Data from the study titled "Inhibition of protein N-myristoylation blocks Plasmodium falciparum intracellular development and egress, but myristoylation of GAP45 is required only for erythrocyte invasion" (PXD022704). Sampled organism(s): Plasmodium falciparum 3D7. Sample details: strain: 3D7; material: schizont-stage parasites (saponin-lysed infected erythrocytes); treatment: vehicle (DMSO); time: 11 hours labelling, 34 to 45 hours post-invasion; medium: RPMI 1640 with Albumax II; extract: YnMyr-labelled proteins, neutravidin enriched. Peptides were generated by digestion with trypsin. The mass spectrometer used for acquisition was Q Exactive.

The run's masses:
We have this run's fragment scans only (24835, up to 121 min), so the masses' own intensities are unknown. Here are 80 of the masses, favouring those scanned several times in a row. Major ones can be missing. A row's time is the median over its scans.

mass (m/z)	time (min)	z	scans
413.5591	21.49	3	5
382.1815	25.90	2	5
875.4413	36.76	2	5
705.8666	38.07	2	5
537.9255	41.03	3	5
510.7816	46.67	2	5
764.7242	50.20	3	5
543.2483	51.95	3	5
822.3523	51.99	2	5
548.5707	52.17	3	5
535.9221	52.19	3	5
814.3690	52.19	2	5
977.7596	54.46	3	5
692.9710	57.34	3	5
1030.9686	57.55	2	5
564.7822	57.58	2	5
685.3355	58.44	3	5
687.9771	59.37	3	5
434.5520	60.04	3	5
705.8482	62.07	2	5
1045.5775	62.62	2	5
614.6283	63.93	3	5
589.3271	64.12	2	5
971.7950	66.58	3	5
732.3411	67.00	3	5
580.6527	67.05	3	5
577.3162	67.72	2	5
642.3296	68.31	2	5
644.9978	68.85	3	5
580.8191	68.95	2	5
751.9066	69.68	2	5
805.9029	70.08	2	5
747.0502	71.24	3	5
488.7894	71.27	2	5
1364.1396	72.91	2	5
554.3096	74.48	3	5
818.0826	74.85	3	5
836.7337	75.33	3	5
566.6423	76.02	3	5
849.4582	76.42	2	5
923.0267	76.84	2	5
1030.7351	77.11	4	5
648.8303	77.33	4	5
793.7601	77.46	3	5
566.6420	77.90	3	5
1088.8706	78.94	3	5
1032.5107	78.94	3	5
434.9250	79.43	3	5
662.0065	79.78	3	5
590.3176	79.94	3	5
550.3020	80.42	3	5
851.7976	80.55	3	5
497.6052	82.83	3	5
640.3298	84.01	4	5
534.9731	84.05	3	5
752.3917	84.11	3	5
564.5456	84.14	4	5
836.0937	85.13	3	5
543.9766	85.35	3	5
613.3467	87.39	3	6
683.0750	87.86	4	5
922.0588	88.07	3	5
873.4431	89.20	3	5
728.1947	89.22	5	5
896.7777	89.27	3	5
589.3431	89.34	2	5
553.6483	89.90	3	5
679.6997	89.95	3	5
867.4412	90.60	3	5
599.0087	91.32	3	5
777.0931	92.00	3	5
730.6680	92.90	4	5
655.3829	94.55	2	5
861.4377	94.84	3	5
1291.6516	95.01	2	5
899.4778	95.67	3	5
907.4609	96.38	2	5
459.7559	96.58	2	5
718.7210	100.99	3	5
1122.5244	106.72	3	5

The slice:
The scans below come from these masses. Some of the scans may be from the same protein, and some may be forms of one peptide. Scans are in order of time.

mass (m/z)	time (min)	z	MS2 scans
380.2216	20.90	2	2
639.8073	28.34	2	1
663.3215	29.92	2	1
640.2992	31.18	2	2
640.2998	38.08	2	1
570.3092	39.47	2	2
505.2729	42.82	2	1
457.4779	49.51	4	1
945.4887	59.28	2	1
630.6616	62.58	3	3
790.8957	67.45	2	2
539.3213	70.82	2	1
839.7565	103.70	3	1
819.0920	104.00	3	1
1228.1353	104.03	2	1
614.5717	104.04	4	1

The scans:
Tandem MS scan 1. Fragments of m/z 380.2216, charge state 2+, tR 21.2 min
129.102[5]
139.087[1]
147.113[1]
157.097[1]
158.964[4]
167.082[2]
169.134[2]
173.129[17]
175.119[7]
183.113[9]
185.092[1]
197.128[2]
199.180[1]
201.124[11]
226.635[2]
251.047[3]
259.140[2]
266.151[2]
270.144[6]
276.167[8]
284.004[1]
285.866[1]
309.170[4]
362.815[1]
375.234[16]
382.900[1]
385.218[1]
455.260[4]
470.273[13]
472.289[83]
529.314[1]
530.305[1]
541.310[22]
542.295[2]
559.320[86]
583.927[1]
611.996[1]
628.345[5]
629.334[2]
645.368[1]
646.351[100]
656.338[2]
Assigned peaks: 175.12 = y1+, 276.17 = y2+, 375.23 = y3+, 472.29 = y4+, 559.32 = y5+, 646.35 = y6+, 201.12 = b2+, 259.14 = y2-NH3+, 455.26 = y4-NH3+, 541.31 = y5-H2O+, 542.30 = y5-NH3+, 628.35 = y6-H2O+, 183.11 = b2-H2O+, 270.14 = b3-H2O+, 173.13 = a2+, 157.10 = internal SP-CO, 167.08 = internal SP-H2O, 169.13 = internal PV-CO, 185.09 = internal SP, 197.13 = internal PV
Proposed peptide: ISSPVTR - secure, 99%
Source protein: Mitochondrial phosphate carrier protein (PF3D7_1202200, Q8I623)

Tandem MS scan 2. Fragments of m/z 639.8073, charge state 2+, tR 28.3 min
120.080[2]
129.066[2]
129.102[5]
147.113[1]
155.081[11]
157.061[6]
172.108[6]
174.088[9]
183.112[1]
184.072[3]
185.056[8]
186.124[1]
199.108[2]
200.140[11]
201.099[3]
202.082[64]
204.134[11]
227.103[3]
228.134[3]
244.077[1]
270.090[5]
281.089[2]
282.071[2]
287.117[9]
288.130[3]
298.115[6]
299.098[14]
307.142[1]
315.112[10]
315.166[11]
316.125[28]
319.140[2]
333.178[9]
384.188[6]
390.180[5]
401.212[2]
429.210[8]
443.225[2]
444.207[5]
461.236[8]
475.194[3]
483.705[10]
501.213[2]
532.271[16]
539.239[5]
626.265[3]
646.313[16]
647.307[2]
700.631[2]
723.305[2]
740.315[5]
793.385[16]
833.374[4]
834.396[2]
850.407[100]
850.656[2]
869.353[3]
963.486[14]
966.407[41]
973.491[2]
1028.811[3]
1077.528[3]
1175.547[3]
Assigned peaks: 147.11 = y1+, 204.13 = y2+, 333.18 = y3+, 461.24 = y4+, 532.27 = y5+, 646.31 = y6+, 793.39 = y7+, 850.41 = y8+, 963.49 = y9+, 1077.53 = y10+, 202.08 = b2+, 316.13 = b3+, 429.21 = b4+, 129.10 = y1-H2O+, 186.12 = y2-H2O+, 315.17 = y3-H2O+, 443.23 = y4-H2O+, 444.21 = y4-NH3+, 833.37 = y8-NH3+, 184.07 = b2-H2O+, 185.06 = b2-NH3+, 298.12 = b3-H2O+, 299.10 = b3-NH3+, 174.09 = a2+, 288.13 = a3+, 401.21 = a4+, 200.14 = internal NI-CO, 228.13 = internal NI, 319.14 = internal GFN, 390.18 = internal GFNA, 120.08 = imm(F)
Proposed peptide: NSNIGFNAQEGK - secure, 99%
Source protein: Heat shock protein 60 (PF3D7_1015600, Q8IJN9)

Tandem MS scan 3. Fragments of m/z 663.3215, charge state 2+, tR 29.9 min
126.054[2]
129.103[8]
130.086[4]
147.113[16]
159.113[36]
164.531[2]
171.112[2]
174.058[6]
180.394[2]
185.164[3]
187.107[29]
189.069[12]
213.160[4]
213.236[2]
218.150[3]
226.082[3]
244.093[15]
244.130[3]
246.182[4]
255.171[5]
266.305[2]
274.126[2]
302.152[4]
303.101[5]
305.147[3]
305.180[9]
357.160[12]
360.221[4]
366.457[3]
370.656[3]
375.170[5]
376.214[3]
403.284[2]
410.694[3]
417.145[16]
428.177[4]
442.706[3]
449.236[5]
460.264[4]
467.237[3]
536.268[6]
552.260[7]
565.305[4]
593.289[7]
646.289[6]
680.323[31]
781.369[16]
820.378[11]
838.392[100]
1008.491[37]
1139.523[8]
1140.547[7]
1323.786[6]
Assigned peaks: 147.11 = y1+, 218.15 = y2+, 305.18 = y3+, 449.24 = y5+, 536.27 = y6+, 593.29 = y7+, 680.32 = y8+, 781.37 = y9+, 838.39 = y10+, 1008.49 = y12+, 187.11 = b2+, 375.17 = b4+, 129.10 = y1-H2O+, 130.09 = y1-NH3+, 820.38 = y10-H2O+, 410.69 = y10-H2O++, 467.24 = y11-H2O++, 357.16 = b4-H2O+, 159.11 = a2+, 171.11 = internal GL, 189.07 = internal MG, 302.15 = internal MGL
Proposed peptide: SVMGLGTSGSGSSAK - secure, 99%
Source protein: Mitochondrial phosphate carrier protein (PF3D7_1202200, Q8I623)

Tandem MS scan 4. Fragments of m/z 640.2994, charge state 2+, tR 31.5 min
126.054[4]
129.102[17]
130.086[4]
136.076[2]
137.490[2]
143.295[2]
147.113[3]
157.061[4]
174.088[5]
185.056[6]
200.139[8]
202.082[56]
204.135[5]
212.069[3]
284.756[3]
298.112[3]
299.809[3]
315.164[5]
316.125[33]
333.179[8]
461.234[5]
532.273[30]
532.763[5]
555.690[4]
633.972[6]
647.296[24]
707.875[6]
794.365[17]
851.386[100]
Compared with scan 2, the neutral mass is about 0.98 Da heavier. Shared peaks include that scan's b2+, b3+, y1+, y2+, y3+, y4+ and y5+. Shifted by that mass: that scan's y6+ to 647.30, y7+ to 794.37, y8+ to 851.39.
Assigned peaks: 147.11 = y1+, 204.14 = y2+, 333.18 = y3+, 461.23 = y4+, 532.27 = y5+, 647.30 = y6+, 794.37 = y7+, 851.39 = y8+, 202.08 = b2+, 316.13 = b3+, 129.10 = y1-H2O+, 130.09 = y1-NH3+, 315.16 = y3-H2O+, 185.06 = b2-NH3+, 298.11 = b3-H2O+, 174.09 = a2+
Proposed peptide: NSNIGFN(+0.98)AQEGK - secure, 99%
Source protein: Heat shock protein 60 (PF3D7_1015600, Q8IJN9)

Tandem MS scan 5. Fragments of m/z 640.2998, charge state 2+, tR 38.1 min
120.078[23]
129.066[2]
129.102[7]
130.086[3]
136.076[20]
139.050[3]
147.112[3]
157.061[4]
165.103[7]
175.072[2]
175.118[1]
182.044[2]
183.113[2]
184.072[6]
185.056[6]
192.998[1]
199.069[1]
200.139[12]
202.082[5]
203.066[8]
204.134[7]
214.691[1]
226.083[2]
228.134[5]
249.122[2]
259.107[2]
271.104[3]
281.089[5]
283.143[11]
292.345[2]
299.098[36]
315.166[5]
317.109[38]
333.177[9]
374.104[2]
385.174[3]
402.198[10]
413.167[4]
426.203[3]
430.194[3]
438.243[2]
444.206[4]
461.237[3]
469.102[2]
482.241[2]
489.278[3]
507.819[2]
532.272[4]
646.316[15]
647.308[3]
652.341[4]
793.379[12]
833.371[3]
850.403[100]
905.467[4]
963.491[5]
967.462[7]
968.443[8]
The same precursor as scan 4, but 7 min later. A modification may sit on another residue here, which would move the fragments between the two sites. The peaks in common include that scan's b2+, y1+, y2+, y3+, y4+ and y5+.
Assigned peaks: 147.11 = y1+, 204.13 = y2+, 333.18 = y3+, 461.24 = y4+, 532.27 = y5+, 646.32 = y6+, 793.38 = y7+, 850.40 = y8+, 963.49 = y9+, 202.08 = b2+, 317.11 = b3+, 430.19 = b4+, 129.10 = y1-H2O+, 130.09 = y1-NH3+, 315.17 = y3-H2O+, 444.21 = y4-NH3+, 833.37 = y8-NH3+, 184.07 = b2-H2O+, 185.06 = b2-NH3+, 299.10 = b3-H2O+, 413.17 = b4-NH3+, 402.20 = a4+, 175.07 = internal SN(+0.98)-CO, 203.07 = internal SN(+0.98)
Proposed peptide: NSN(+0.98)IGFNAQEGK - favoured, 70%; alternatively N(+0.98)SNIGFNAQEGK - outside chance, 30%
Positional isomers that this scan does not fully resolve.
Source protein: Heat shock protein 60 (PF3D7_1015600, Q8IJN9)

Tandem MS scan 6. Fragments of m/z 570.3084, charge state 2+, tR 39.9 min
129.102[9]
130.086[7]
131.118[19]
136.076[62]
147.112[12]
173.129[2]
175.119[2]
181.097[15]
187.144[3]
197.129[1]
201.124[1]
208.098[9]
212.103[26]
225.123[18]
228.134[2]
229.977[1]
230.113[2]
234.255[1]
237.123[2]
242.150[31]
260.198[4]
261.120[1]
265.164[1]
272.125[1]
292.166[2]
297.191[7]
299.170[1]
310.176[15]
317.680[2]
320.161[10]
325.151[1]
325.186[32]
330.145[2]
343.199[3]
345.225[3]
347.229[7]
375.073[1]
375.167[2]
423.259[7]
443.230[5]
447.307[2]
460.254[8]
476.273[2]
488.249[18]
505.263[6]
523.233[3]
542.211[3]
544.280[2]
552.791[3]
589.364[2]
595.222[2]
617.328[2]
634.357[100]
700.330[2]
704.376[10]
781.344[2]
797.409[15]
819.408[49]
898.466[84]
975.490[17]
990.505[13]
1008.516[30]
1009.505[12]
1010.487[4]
Assigned peaks: 147.11 = y1+, 310.18 = y2+, 423.26 = y3+, 634.36 = y5+, 317.68 = y5++, 898.47 = y7+, 242.15 = b2+, 343.20 = b3+, 129.10 = y1-H2O+, 130.09 = y1-NH3+, 292.17 = y2-H2O+, 617.33 = y5-NH3+, 1008.52 = y8-H2O+, 1009.51 = y8-NH3+, 225.12 = b2-NH3+, 325.19 = b3-H2O+, 488.25 = b4-H2O+, 700.33 = b6-NH3+, 975.49 = b8-H2O+, 212.10 = internal PN, 228.13 = internal NI, 230.11 = internal QT, 375.17 = internal YPN, 136.08 = imm(Y)
Proposed peptide: IQTYPNIYK - secure, 99%
Source protein: Mitochondrial phosphate carrier protein (PF3D7_1202200, Q8I623)

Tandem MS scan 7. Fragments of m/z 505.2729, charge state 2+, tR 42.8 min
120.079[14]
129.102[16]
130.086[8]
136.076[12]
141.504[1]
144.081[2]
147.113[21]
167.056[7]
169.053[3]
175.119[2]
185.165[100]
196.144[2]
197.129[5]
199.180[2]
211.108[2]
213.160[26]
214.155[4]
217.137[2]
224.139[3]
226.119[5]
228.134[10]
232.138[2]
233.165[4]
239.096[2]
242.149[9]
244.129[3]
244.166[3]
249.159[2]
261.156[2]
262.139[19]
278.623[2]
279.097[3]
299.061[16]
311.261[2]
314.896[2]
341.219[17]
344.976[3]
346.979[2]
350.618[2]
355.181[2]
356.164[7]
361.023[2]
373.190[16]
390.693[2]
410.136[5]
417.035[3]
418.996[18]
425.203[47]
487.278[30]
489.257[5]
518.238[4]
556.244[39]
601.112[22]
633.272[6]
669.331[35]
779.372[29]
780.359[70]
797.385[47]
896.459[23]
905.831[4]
Assigned peaks: 147.11 = y1+, 262.14 = y2+, 425.20 = y3+, 556.24 = y4+, 278.62 = y4++, 669.33 = y5+, 797.39 = y6+, 896.46 = y7+, 213.16 = b2+, 341.22 = b3+, 129.10 = y1-H2O+, 130.09 = y1-NH3+, 244.13 = y2-H2O+, 779.37 = y6-H2O+, 780.36 = y6-NH3+, 185.17 = a2+, 214.16 = internal QL-CO, 228.13 = internal VQ, 242.15 = internal QL, 279.10 = internal YD, 373.19 = internal QLM, 410.14 = internal MYD, 136.08 = imm(Y)
Proposed peptide: IVQLMYDK - secure, 99%
Source protein: Mitochondrial phosphate carrier protein (PF3D7_1202200, Q8I623)

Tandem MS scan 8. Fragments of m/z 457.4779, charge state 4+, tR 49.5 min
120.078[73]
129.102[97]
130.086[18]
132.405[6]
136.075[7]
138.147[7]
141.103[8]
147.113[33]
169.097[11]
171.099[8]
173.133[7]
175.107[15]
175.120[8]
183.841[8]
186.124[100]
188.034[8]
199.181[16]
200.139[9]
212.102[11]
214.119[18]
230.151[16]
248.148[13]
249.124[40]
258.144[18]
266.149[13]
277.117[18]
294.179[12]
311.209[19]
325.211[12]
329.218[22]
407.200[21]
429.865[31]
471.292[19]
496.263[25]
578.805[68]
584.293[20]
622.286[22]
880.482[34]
Assigned peaks: none
Proposed peptide: unknown

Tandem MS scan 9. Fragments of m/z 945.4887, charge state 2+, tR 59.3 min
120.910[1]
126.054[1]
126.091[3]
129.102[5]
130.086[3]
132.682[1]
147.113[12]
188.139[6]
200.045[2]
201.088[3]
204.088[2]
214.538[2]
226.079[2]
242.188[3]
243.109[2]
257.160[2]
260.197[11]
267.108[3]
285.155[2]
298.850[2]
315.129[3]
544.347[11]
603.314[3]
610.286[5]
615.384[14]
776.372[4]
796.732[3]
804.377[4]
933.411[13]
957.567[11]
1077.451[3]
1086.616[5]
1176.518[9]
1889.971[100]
Assigned peaks: 147.11 = y1+, 260.20 = y2+, 544.35 = y5+, 615.38 = y6+, 957.57 = y10+, 1086.62 = y11+, 610.29 = b6+, 804.38 = b8+, 933.41 = b9+, 1077.45 = b11+, 1176.52 = b12+, 129.10 = y1-H2O+, 130.09 = y1-NH3+, 242.19 = y2-H2O+, 776.37 = a8+, 1889.97 = p+, 243.11 = internal NAG, 285.16 = internal GNI, 315.13 = internal AEN
Proposed peptide: (-17.03)-QIAENAGHEGSVVAGNILK - secure, 99%
Source protein: Heat shock protein 60 (PF3D7_1015600, Q8IJN9)

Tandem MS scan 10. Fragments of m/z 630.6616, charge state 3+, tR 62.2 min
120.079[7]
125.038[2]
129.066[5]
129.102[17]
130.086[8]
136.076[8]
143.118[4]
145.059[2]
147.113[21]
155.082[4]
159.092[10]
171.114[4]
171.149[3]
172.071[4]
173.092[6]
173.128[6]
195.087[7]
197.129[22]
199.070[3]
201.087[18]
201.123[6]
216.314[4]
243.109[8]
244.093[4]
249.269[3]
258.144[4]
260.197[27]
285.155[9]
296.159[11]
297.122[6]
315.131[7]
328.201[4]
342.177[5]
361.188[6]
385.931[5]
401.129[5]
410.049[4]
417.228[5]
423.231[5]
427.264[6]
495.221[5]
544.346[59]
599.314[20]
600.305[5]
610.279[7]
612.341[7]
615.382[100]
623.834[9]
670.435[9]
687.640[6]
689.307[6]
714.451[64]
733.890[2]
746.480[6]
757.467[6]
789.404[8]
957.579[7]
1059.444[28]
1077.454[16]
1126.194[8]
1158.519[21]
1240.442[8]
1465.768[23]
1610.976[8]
Same neutral mass as scan 9, at another charge, but 3 min later. Shared peaks include scan 9's b6+, b11+, y1+, y2+, y5+, y6+ and y10+.
Assigned peaks: 147.11 = y1+, 260.20 = y2+, 544.35 = y5+, 615.38 = y6+, 714.45 = y7+, 957.58 = y10+, 612.34 = y12++, 1465.77 = y15+, 296.16 = b3+, 610.28 = b6+, 1077.45 = b11+, 129.10 = y1-H2O+, 130.09 = y1-NH3+, 789.40 = y16-NH3++, 1059.44 = b11-H2O+, 1158.52 = b12-H2O+, 197.13 = a2+, 129.07 = internal AG, 143.12 = internal VA-CO, 145.06 = internal GS, 171.11 = internal VA, 172.07 = internal GN, 173.09 = internal AE-CO, 195.09 = internal GH, 201.09 = internal AE, 243.11 = internal NAG, 244.09 = internal EN, 285.16 = internal GNI, 315.13 = internal AEN, 342.18 = internal VAGN
Proposed peptide: (-17.03)-QIAENAGHEGSVVAGNILK - secure, 99%
Source protein: Heat shock protein 60 (PF3D7_1015600, Q8IJN9)

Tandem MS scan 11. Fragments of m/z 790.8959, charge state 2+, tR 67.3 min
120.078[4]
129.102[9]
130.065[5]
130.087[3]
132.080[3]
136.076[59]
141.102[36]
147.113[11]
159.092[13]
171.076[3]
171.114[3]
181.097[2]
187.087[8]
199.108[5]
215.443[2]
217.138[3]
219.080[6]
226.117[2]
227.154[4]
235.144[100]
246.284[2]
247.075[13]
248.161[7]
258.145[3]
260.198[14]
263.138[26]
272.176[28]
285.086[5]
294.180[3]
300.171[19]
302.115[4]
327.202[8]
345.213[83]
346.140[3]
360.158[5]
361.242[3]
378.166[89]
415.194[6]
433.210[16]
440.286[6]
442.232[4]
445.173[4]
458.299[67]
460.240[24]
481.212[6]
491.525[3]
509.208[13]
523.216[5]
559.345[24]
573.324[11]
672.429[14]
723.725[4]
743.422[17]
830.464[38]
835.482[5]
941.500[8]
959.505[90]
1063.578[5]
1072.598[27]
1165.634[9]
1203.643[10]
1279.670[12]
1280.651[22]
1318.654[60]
Assigned peaks: 147.11 = y1+, 248.16 = y2+, 345.21 = y3+, 460.24 = y4+, 573.32 = y5+, 743.42 = y7+, 830.46 = y8+, 959.51 = y9+, 1072.60 = y10+, 1203.64 = y11+, 1318.65 = y12+, 263.14 = b2+, 378.17 = b3+, 509.21 = b4+, 129.10 = y1-H2O+, 130.09 = y1-NH3+, 327.20 = y3-H2O+, 442.23 = y4-H2O+, 941.50 = y9-H2O+, 360.16 = b3-H2O+, 235.14 = a2+, 481.21 = a4+, 171.11 = internal GI, 181.10 = internal PT-H2O, 199.11 = internal PT, 219.08 = internal DM-CO, 247.08 = internal DM, 258.15 = internal SGI, 136.08 = imm(Y)
Proposed peptide: YVDMIESGIIDPTK - secure, 99%
Source protein: Heat shock protein 60 (PF3D7_1015600, Q8IJN9)

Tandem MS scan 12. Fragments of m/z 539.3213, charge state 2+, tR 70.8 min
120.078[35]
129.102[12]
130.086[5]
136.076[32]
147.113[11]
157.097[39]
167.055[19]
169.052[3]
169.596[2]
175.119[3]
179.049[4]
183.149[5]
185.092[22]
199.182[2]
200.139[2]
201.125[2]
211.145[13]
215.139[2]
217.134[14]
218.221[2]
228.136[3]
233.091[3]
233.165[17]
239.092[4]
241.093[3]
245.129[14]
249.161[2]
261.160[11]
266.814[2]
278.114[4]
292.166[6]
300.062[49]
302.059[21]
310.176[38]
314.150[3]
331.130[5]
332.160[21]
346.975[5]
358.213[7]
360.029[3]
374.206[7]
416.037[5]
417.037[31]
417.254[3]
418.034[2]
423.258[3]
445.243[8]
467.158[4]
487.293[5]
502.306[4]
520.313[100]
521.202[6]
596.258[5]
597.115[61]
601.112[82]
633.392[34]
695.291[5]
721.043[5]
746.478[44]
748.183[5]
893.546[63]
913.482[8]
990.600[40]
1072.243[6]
Assigned peaks: 147.11 = y1+, 310.18 = y2+, 423.26 = y3+, 520.31 = y4+, 633.39 = y5+, 746.48 = y6+, 893.55 = y7+, 990.60 = y8+, 185.09 = b2+, 332.16 = b3+, 445.24 = b4+, 129.10 = y1-H2O+, 130.09 = y1-NH3+, 292.17 = y2-H2O+, 487.29 = y8-NH3++, 314.15 = b3-H2O+, 157.10 = a2+, 183.15 = internal LP-CO, 211.15 = internal LP, 217.13 = internal PF-CO, 233.17 = internal FL-CO, 245.13 = internal PF, 261.16 = internal FL, 358.21 = internal PFL, 374.21 = internal PLY, 136.08 = imm(Y)
Proposed peptide: SPFLLPLYK - secure, 99%
Source protein: Palmitoyltransferase (PF3D7_1321400, Q8IEA0)

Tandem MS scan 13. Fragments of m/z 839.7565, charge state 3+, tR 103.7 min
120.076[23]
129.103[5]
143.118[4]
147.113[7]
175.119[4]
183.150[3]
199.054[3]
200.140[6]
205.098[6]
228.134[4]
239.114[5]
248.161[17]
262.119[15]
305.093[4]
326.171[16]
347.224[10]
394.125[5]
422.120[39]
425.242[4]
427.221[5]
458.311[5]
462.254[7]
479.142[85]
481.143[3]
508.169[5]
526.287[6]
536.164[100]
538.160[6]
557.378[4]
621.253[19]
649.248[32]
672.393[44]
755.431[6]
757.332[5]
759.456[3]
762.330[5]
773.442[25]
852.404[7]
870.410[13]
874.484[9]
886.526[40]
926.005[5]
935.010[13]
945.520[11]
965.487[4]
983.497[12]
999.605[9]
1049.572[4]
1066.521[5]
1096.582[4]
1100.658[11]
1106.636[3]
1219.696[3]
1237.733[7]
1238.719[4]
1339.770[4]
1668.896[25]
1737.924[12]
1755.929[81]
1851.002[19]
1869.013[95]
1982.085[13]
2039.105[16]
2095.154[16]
Assigned peaks: 147.11 = y1+, 248.16 = y2+, 347.22 = y3+, 462.25 = y4+, 672.39 = y6+, 773.44 = y7+, 886.53 = y8+, 999.61 = y9+, 1100.66 = y10+, 1668.90 = y15+, 1755.93 = y16+, 1869.01 = y17+, 935.01 = y17++, 1982.09 = y18+, 2039.11 = y19+, 422.12 = b3+, 479.14 = b4+, 536.16 = b5+, 649.25 = b6+, 762.33 = b7+, 129.10 = y1-H2O+, 755.43 = y7-H2O+, 1219.70 = y11-H2O+, 1737.92 = y16-H2O+, 1851.00 = y17-H2O+, 926.01 = y17-H2O++, 394.13 = a3+, 508.17 = a5+, 621.25 = a6+, 205.10 = internal FG, 228.13 = internal GGI, 239.11 = internal TH, 262.12 = internal FGG, 305.09 = internal SC(+57.02)G, 326.17 = internal PLD, 425.24 = internal PLDV, 427.22 = internal TPLD, 526.29 = internal PLDVT
Proposed peptide: C(+39.99)MFGGILSC(+57.02)GLTHTIITPLDVTK - favoured, 70%; alternatively other - outside chance, 30%
Source protein: Mitochondrial phosphate carrier protein (PF3D7_1202200, Q8I623), if the peptide is right

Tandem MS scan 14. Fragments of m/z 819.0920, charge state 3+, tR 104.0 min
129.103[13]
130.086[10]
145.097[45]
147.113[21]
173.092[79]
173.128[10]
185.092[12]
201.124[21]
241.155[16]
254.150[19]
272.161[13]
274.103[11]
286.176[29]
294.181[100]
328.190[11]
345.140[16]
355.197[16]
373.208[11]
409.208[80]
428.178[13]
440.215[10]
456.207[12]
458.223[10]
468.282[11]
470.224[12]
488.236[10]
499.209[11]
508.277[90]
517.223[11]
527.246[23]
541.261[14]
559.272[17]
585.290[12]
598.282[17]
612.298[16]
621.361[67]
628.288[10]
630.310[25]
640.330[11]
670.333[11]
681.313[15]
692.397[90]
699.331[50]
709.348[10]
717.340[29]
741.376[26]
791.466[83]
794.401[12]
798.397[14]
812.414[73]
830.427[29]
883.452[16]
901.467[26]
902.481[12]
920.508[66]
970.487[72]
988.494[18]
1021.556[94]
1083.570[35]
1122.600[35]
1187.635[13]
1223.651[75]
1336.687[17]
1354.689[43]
Assigned peaks: 147.11 = y1+, 294.18 = y2+, 409.21 = y3+, 508.28 = y4+, 621.36 = y5+, 692.40 = y6+, 791.47 = y7+, 920.51 = y8+, 1021.56 = y9+, 1122.60 = y10+, 1223.65 = y11+, 1354.69 = y12+, 173.09 = b2+, 286.18 = b3+, 373.21 = b4+, 488.24 = b5+, 559.27 = b6+, 630.31 = b7+, 717.34 = b8+, 830.43 = b9+, 901.47 = b10+, 988.49 = b11+, 129.10 = y1-H2O+, 130.09 = y1-NH3+, 1336.69 = y12-H2O+, 355.20 = b4-H2O+, 470.22 = b5-H2O+, 541.26 = b6-H2O+, 612.30 = b7-H2O+, 699.33 = b8-H2O+, 812.41 = b9-H2O+, 883.45 = b10-H2O+, 970.49 = b11-H2O+, 1083.57 = b12-H2O+, 145.10 = a2+, 173.13 = internal IS-CO, 201.12 = internal IS, 254.15 = internal AIS-H2O, 272.16 = internal AIS, 274.10 = internal SDA, 328.19 = internal IVD, 345.14 = internal SDAA
Proposed peptide: TAISDAASIASLMTTTEVAIVDFK - secure, 99%
Source protein: Heat shock protein 60 (PF3D7_1015600, Q8IJN9)

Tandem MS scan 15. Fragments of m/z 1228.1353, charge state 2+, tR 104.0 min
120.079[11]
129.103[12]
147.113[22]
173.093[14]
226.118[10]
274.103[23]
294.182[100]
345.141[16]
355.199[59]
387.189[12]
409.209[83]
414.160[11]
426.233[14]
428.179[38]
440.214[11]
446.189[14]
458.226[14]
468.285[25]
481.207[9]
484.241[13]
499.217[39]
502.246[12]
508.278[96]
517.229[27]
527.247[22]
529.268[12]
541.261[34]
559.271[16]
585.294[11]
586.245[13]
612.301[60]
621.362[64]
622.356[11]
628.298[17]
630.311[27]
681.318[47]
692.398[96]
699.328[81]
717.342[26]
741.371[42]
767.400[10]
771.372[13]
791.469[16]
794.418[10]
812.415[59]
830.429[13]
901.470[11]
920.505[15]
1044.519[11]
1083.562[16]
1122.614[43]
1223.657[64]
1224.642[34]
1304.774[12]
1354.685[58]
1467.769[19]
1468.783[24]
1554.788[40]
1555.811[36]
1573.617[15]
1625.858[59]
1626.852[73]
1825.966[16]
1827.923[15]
Same neutral mass as scan 14, at another charge and at about the same time. Recurring here: scan 14's y4+, y5+, y6+, y7+, y8+, y10+, y11+ and y12+.
Assigned peaks: 147.11 = y1+, 294.18 = y2+, 409.21 = y3+, 508.28 = y4+, 621.36 = y5+, 692.40 = y6+, 791.47 = y7+, 920.51 = y8+, 1122.61 = y10+, 1223.66 = y11+, 1354.69 = y12+, 1467.77 = y13+, 1625.86 = y15+, 1825.97 = y17+, 173.09 = b2+, 559.27 = b6+, 630.31 = b7+, 717.34 = b8+, 830.43 = b9+, 901.47 = b10+, 129.10 = y1-H2O+, 355.20 = b4-H2O+, 541.26 = b6-H2O+, 612.30 = b7-H2O+, 699.33 = b8-H2O+, 812.42 = b9-H2O+, 1083.56 = b12-H2O+, 274.10 = internal SDA, 345.14 = internal SDAA, 387.19 = internal AISD, 120.08 = imm(F), 1468.78 = y13+ isotope, 1626.85 = y15+ isotope
Proposed peptide: TAISDAASIASLMTTTEVAIVDFK - secure, 98%
Source protein: Heat shock protein 60 (PF3D7_1015600, Q8IJN9)

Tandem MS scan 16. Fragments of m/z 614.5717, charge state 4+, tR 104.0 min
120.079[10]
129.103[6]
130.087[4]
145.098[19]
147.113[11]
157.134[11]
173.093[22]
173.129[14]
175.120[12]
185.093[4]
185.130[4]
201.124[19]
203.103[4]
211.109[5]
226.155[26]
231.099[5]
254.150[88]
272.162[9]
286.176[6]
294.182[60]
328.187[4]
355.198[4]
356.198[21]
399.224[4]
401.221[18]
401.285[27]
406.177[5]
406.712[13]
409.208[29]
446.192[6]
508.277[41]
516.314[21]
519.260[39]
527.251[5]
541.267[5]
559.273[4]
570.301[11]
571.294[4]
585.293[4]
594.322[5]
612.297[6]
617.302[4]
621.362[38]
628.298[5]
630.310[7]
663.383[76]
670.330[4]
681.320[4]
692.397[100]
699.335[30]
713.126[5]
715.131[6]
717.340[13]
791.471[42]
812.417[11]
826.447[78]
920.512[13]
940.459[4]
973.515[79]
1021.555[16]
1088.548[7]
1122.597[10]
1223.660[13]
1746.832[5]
The same neutral mass as scan 15, at another charge and at about the same time. The peaks in common include that scan's y3+, y4+, y5+, y6+, y7+, y8+, y10+ and y11+.
Assigned peaks: 147.11 = y1+, 294.18 = y2+, 409.21 = y3+, 508.28 = y4+, 621.36 = y5+, 692.40 = y6+, 791.47 = y7+, 920.51 = y8+, 1021.56 = y9+, 1122.60 = y10+, 1223.66 = y11+, 173.09 = b2+, 286.18 = b3+, 559.27 = b6+, 630.31 = b7+, 717.34 = b8+, 129.10 = y1-H2O+, 130.09 = y1-NH3+, 355.20 = b4-H2O+, 541.27 = b6-H2O+, 612.30 = b7-H2O+, 699.34 = b8-H2O+, 812.42 = b9-H2O+, 145.10 = a2+, 157.13 = internal AI-CO, 173.13 = internal IS-CO, 185.09 = internal TT-H2O, 185.13 = internal AI, 201.12 = internal IS, 203.10 = internal TT, 231.10 = internal TE, 254.15 = internal AIS-H2O, 272.16 = internal AIS, 328.19 = internal IVD, 399.22 = internal AIVD, 120.08 = imm(F)
Proposed peptide: TAISDAASIASLMTTTEVAIVDFK - secure, 99%
Source protein: Heat shock protein 60 (PF3D7_1015600, Q8IJN9)

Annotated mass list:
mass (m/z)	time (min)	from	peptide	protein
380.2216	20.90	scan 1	ISSPVTR	Mitochondrial phosphate carrier protein (Q8I623)
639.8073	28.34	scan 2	NSNIGFNAQEGK	Heat shock protein 60 (Q8IJN9)
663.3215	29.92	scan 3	SVMGLGTSGSGSSAK	Mitochondrial phosphate carrier protein (Q8I623)
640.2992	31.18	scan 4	NSNIGFN(+0.98)AQEGK	Heat shock protein 60 (Q8IJN9)
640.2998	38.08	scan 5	NSN(+0.98)IGFNAQEGK (site uncertain)	Heat shock protein 60 (Q8IJN9)
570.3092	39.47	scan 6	IQTYPNIYK	Mitochondrial phosphate carrier protein (Q8I623)
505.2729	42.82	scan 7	IVQLMYDK	Mitochondrial phosphate carrier protein (Q8I623)
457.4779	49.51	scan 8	unassigned	-
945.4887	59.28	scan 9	(-17.03)-QIAENAGHEGSVVAGNILK	Heat shock protein 60 (Q8IJN9)
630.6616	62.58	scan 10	(-17.03)-QIAENAGHEGSVVAGNILK	Heat shock protein 60 (Q8IJN9)
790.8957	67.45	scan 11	YVDMIESGIIDPTK	Heat shock protein 60 (Q8IJN9)
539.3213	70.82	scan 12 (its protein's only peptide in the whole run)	SPFLLPLYK	Palmitoyltransferase (Q8IEA0) (rests on one peptide)
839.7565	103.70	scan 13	C(+39.99)MFGGILSC(+57.02)GLTHTIITPLDVTK (uncertain)	Mitochondrial phosphate carrier protein (Q8I623), if the peptide is right
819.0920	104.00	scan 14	TAISDAASIASLMTTTEVAIVDFK	Heat shock protein 60 (Q8IJN9)
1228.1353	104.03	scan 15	TAISDAASIASLMTTTEVAIVDFK	Heat shock protein 60 (Q8IJN9)
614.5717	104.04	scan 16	TAISDAASIASLMTTTEVAIVDFK	Heat shock protein 60 (Q8IJN9)

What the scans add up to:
- Scans 1, 3, 6 and 7: 4 peptides of Mitochondrial phosphate carrier protein (PF3D7_1202200, Q8I623). These scans cover residues 12-18, 58-66, 209-216 and 309-323 of its 324 residues. Scan 13 may belong here too.
- Scans 2, 4, 5, 9, 10, 11, 14, 15 and 16: 4 peptides of Heat shock protein 60 (PF3D7_1015600, Q8IJN9). These scans cover residues 483-501, 504-529 and 533-556 of its 580 residues.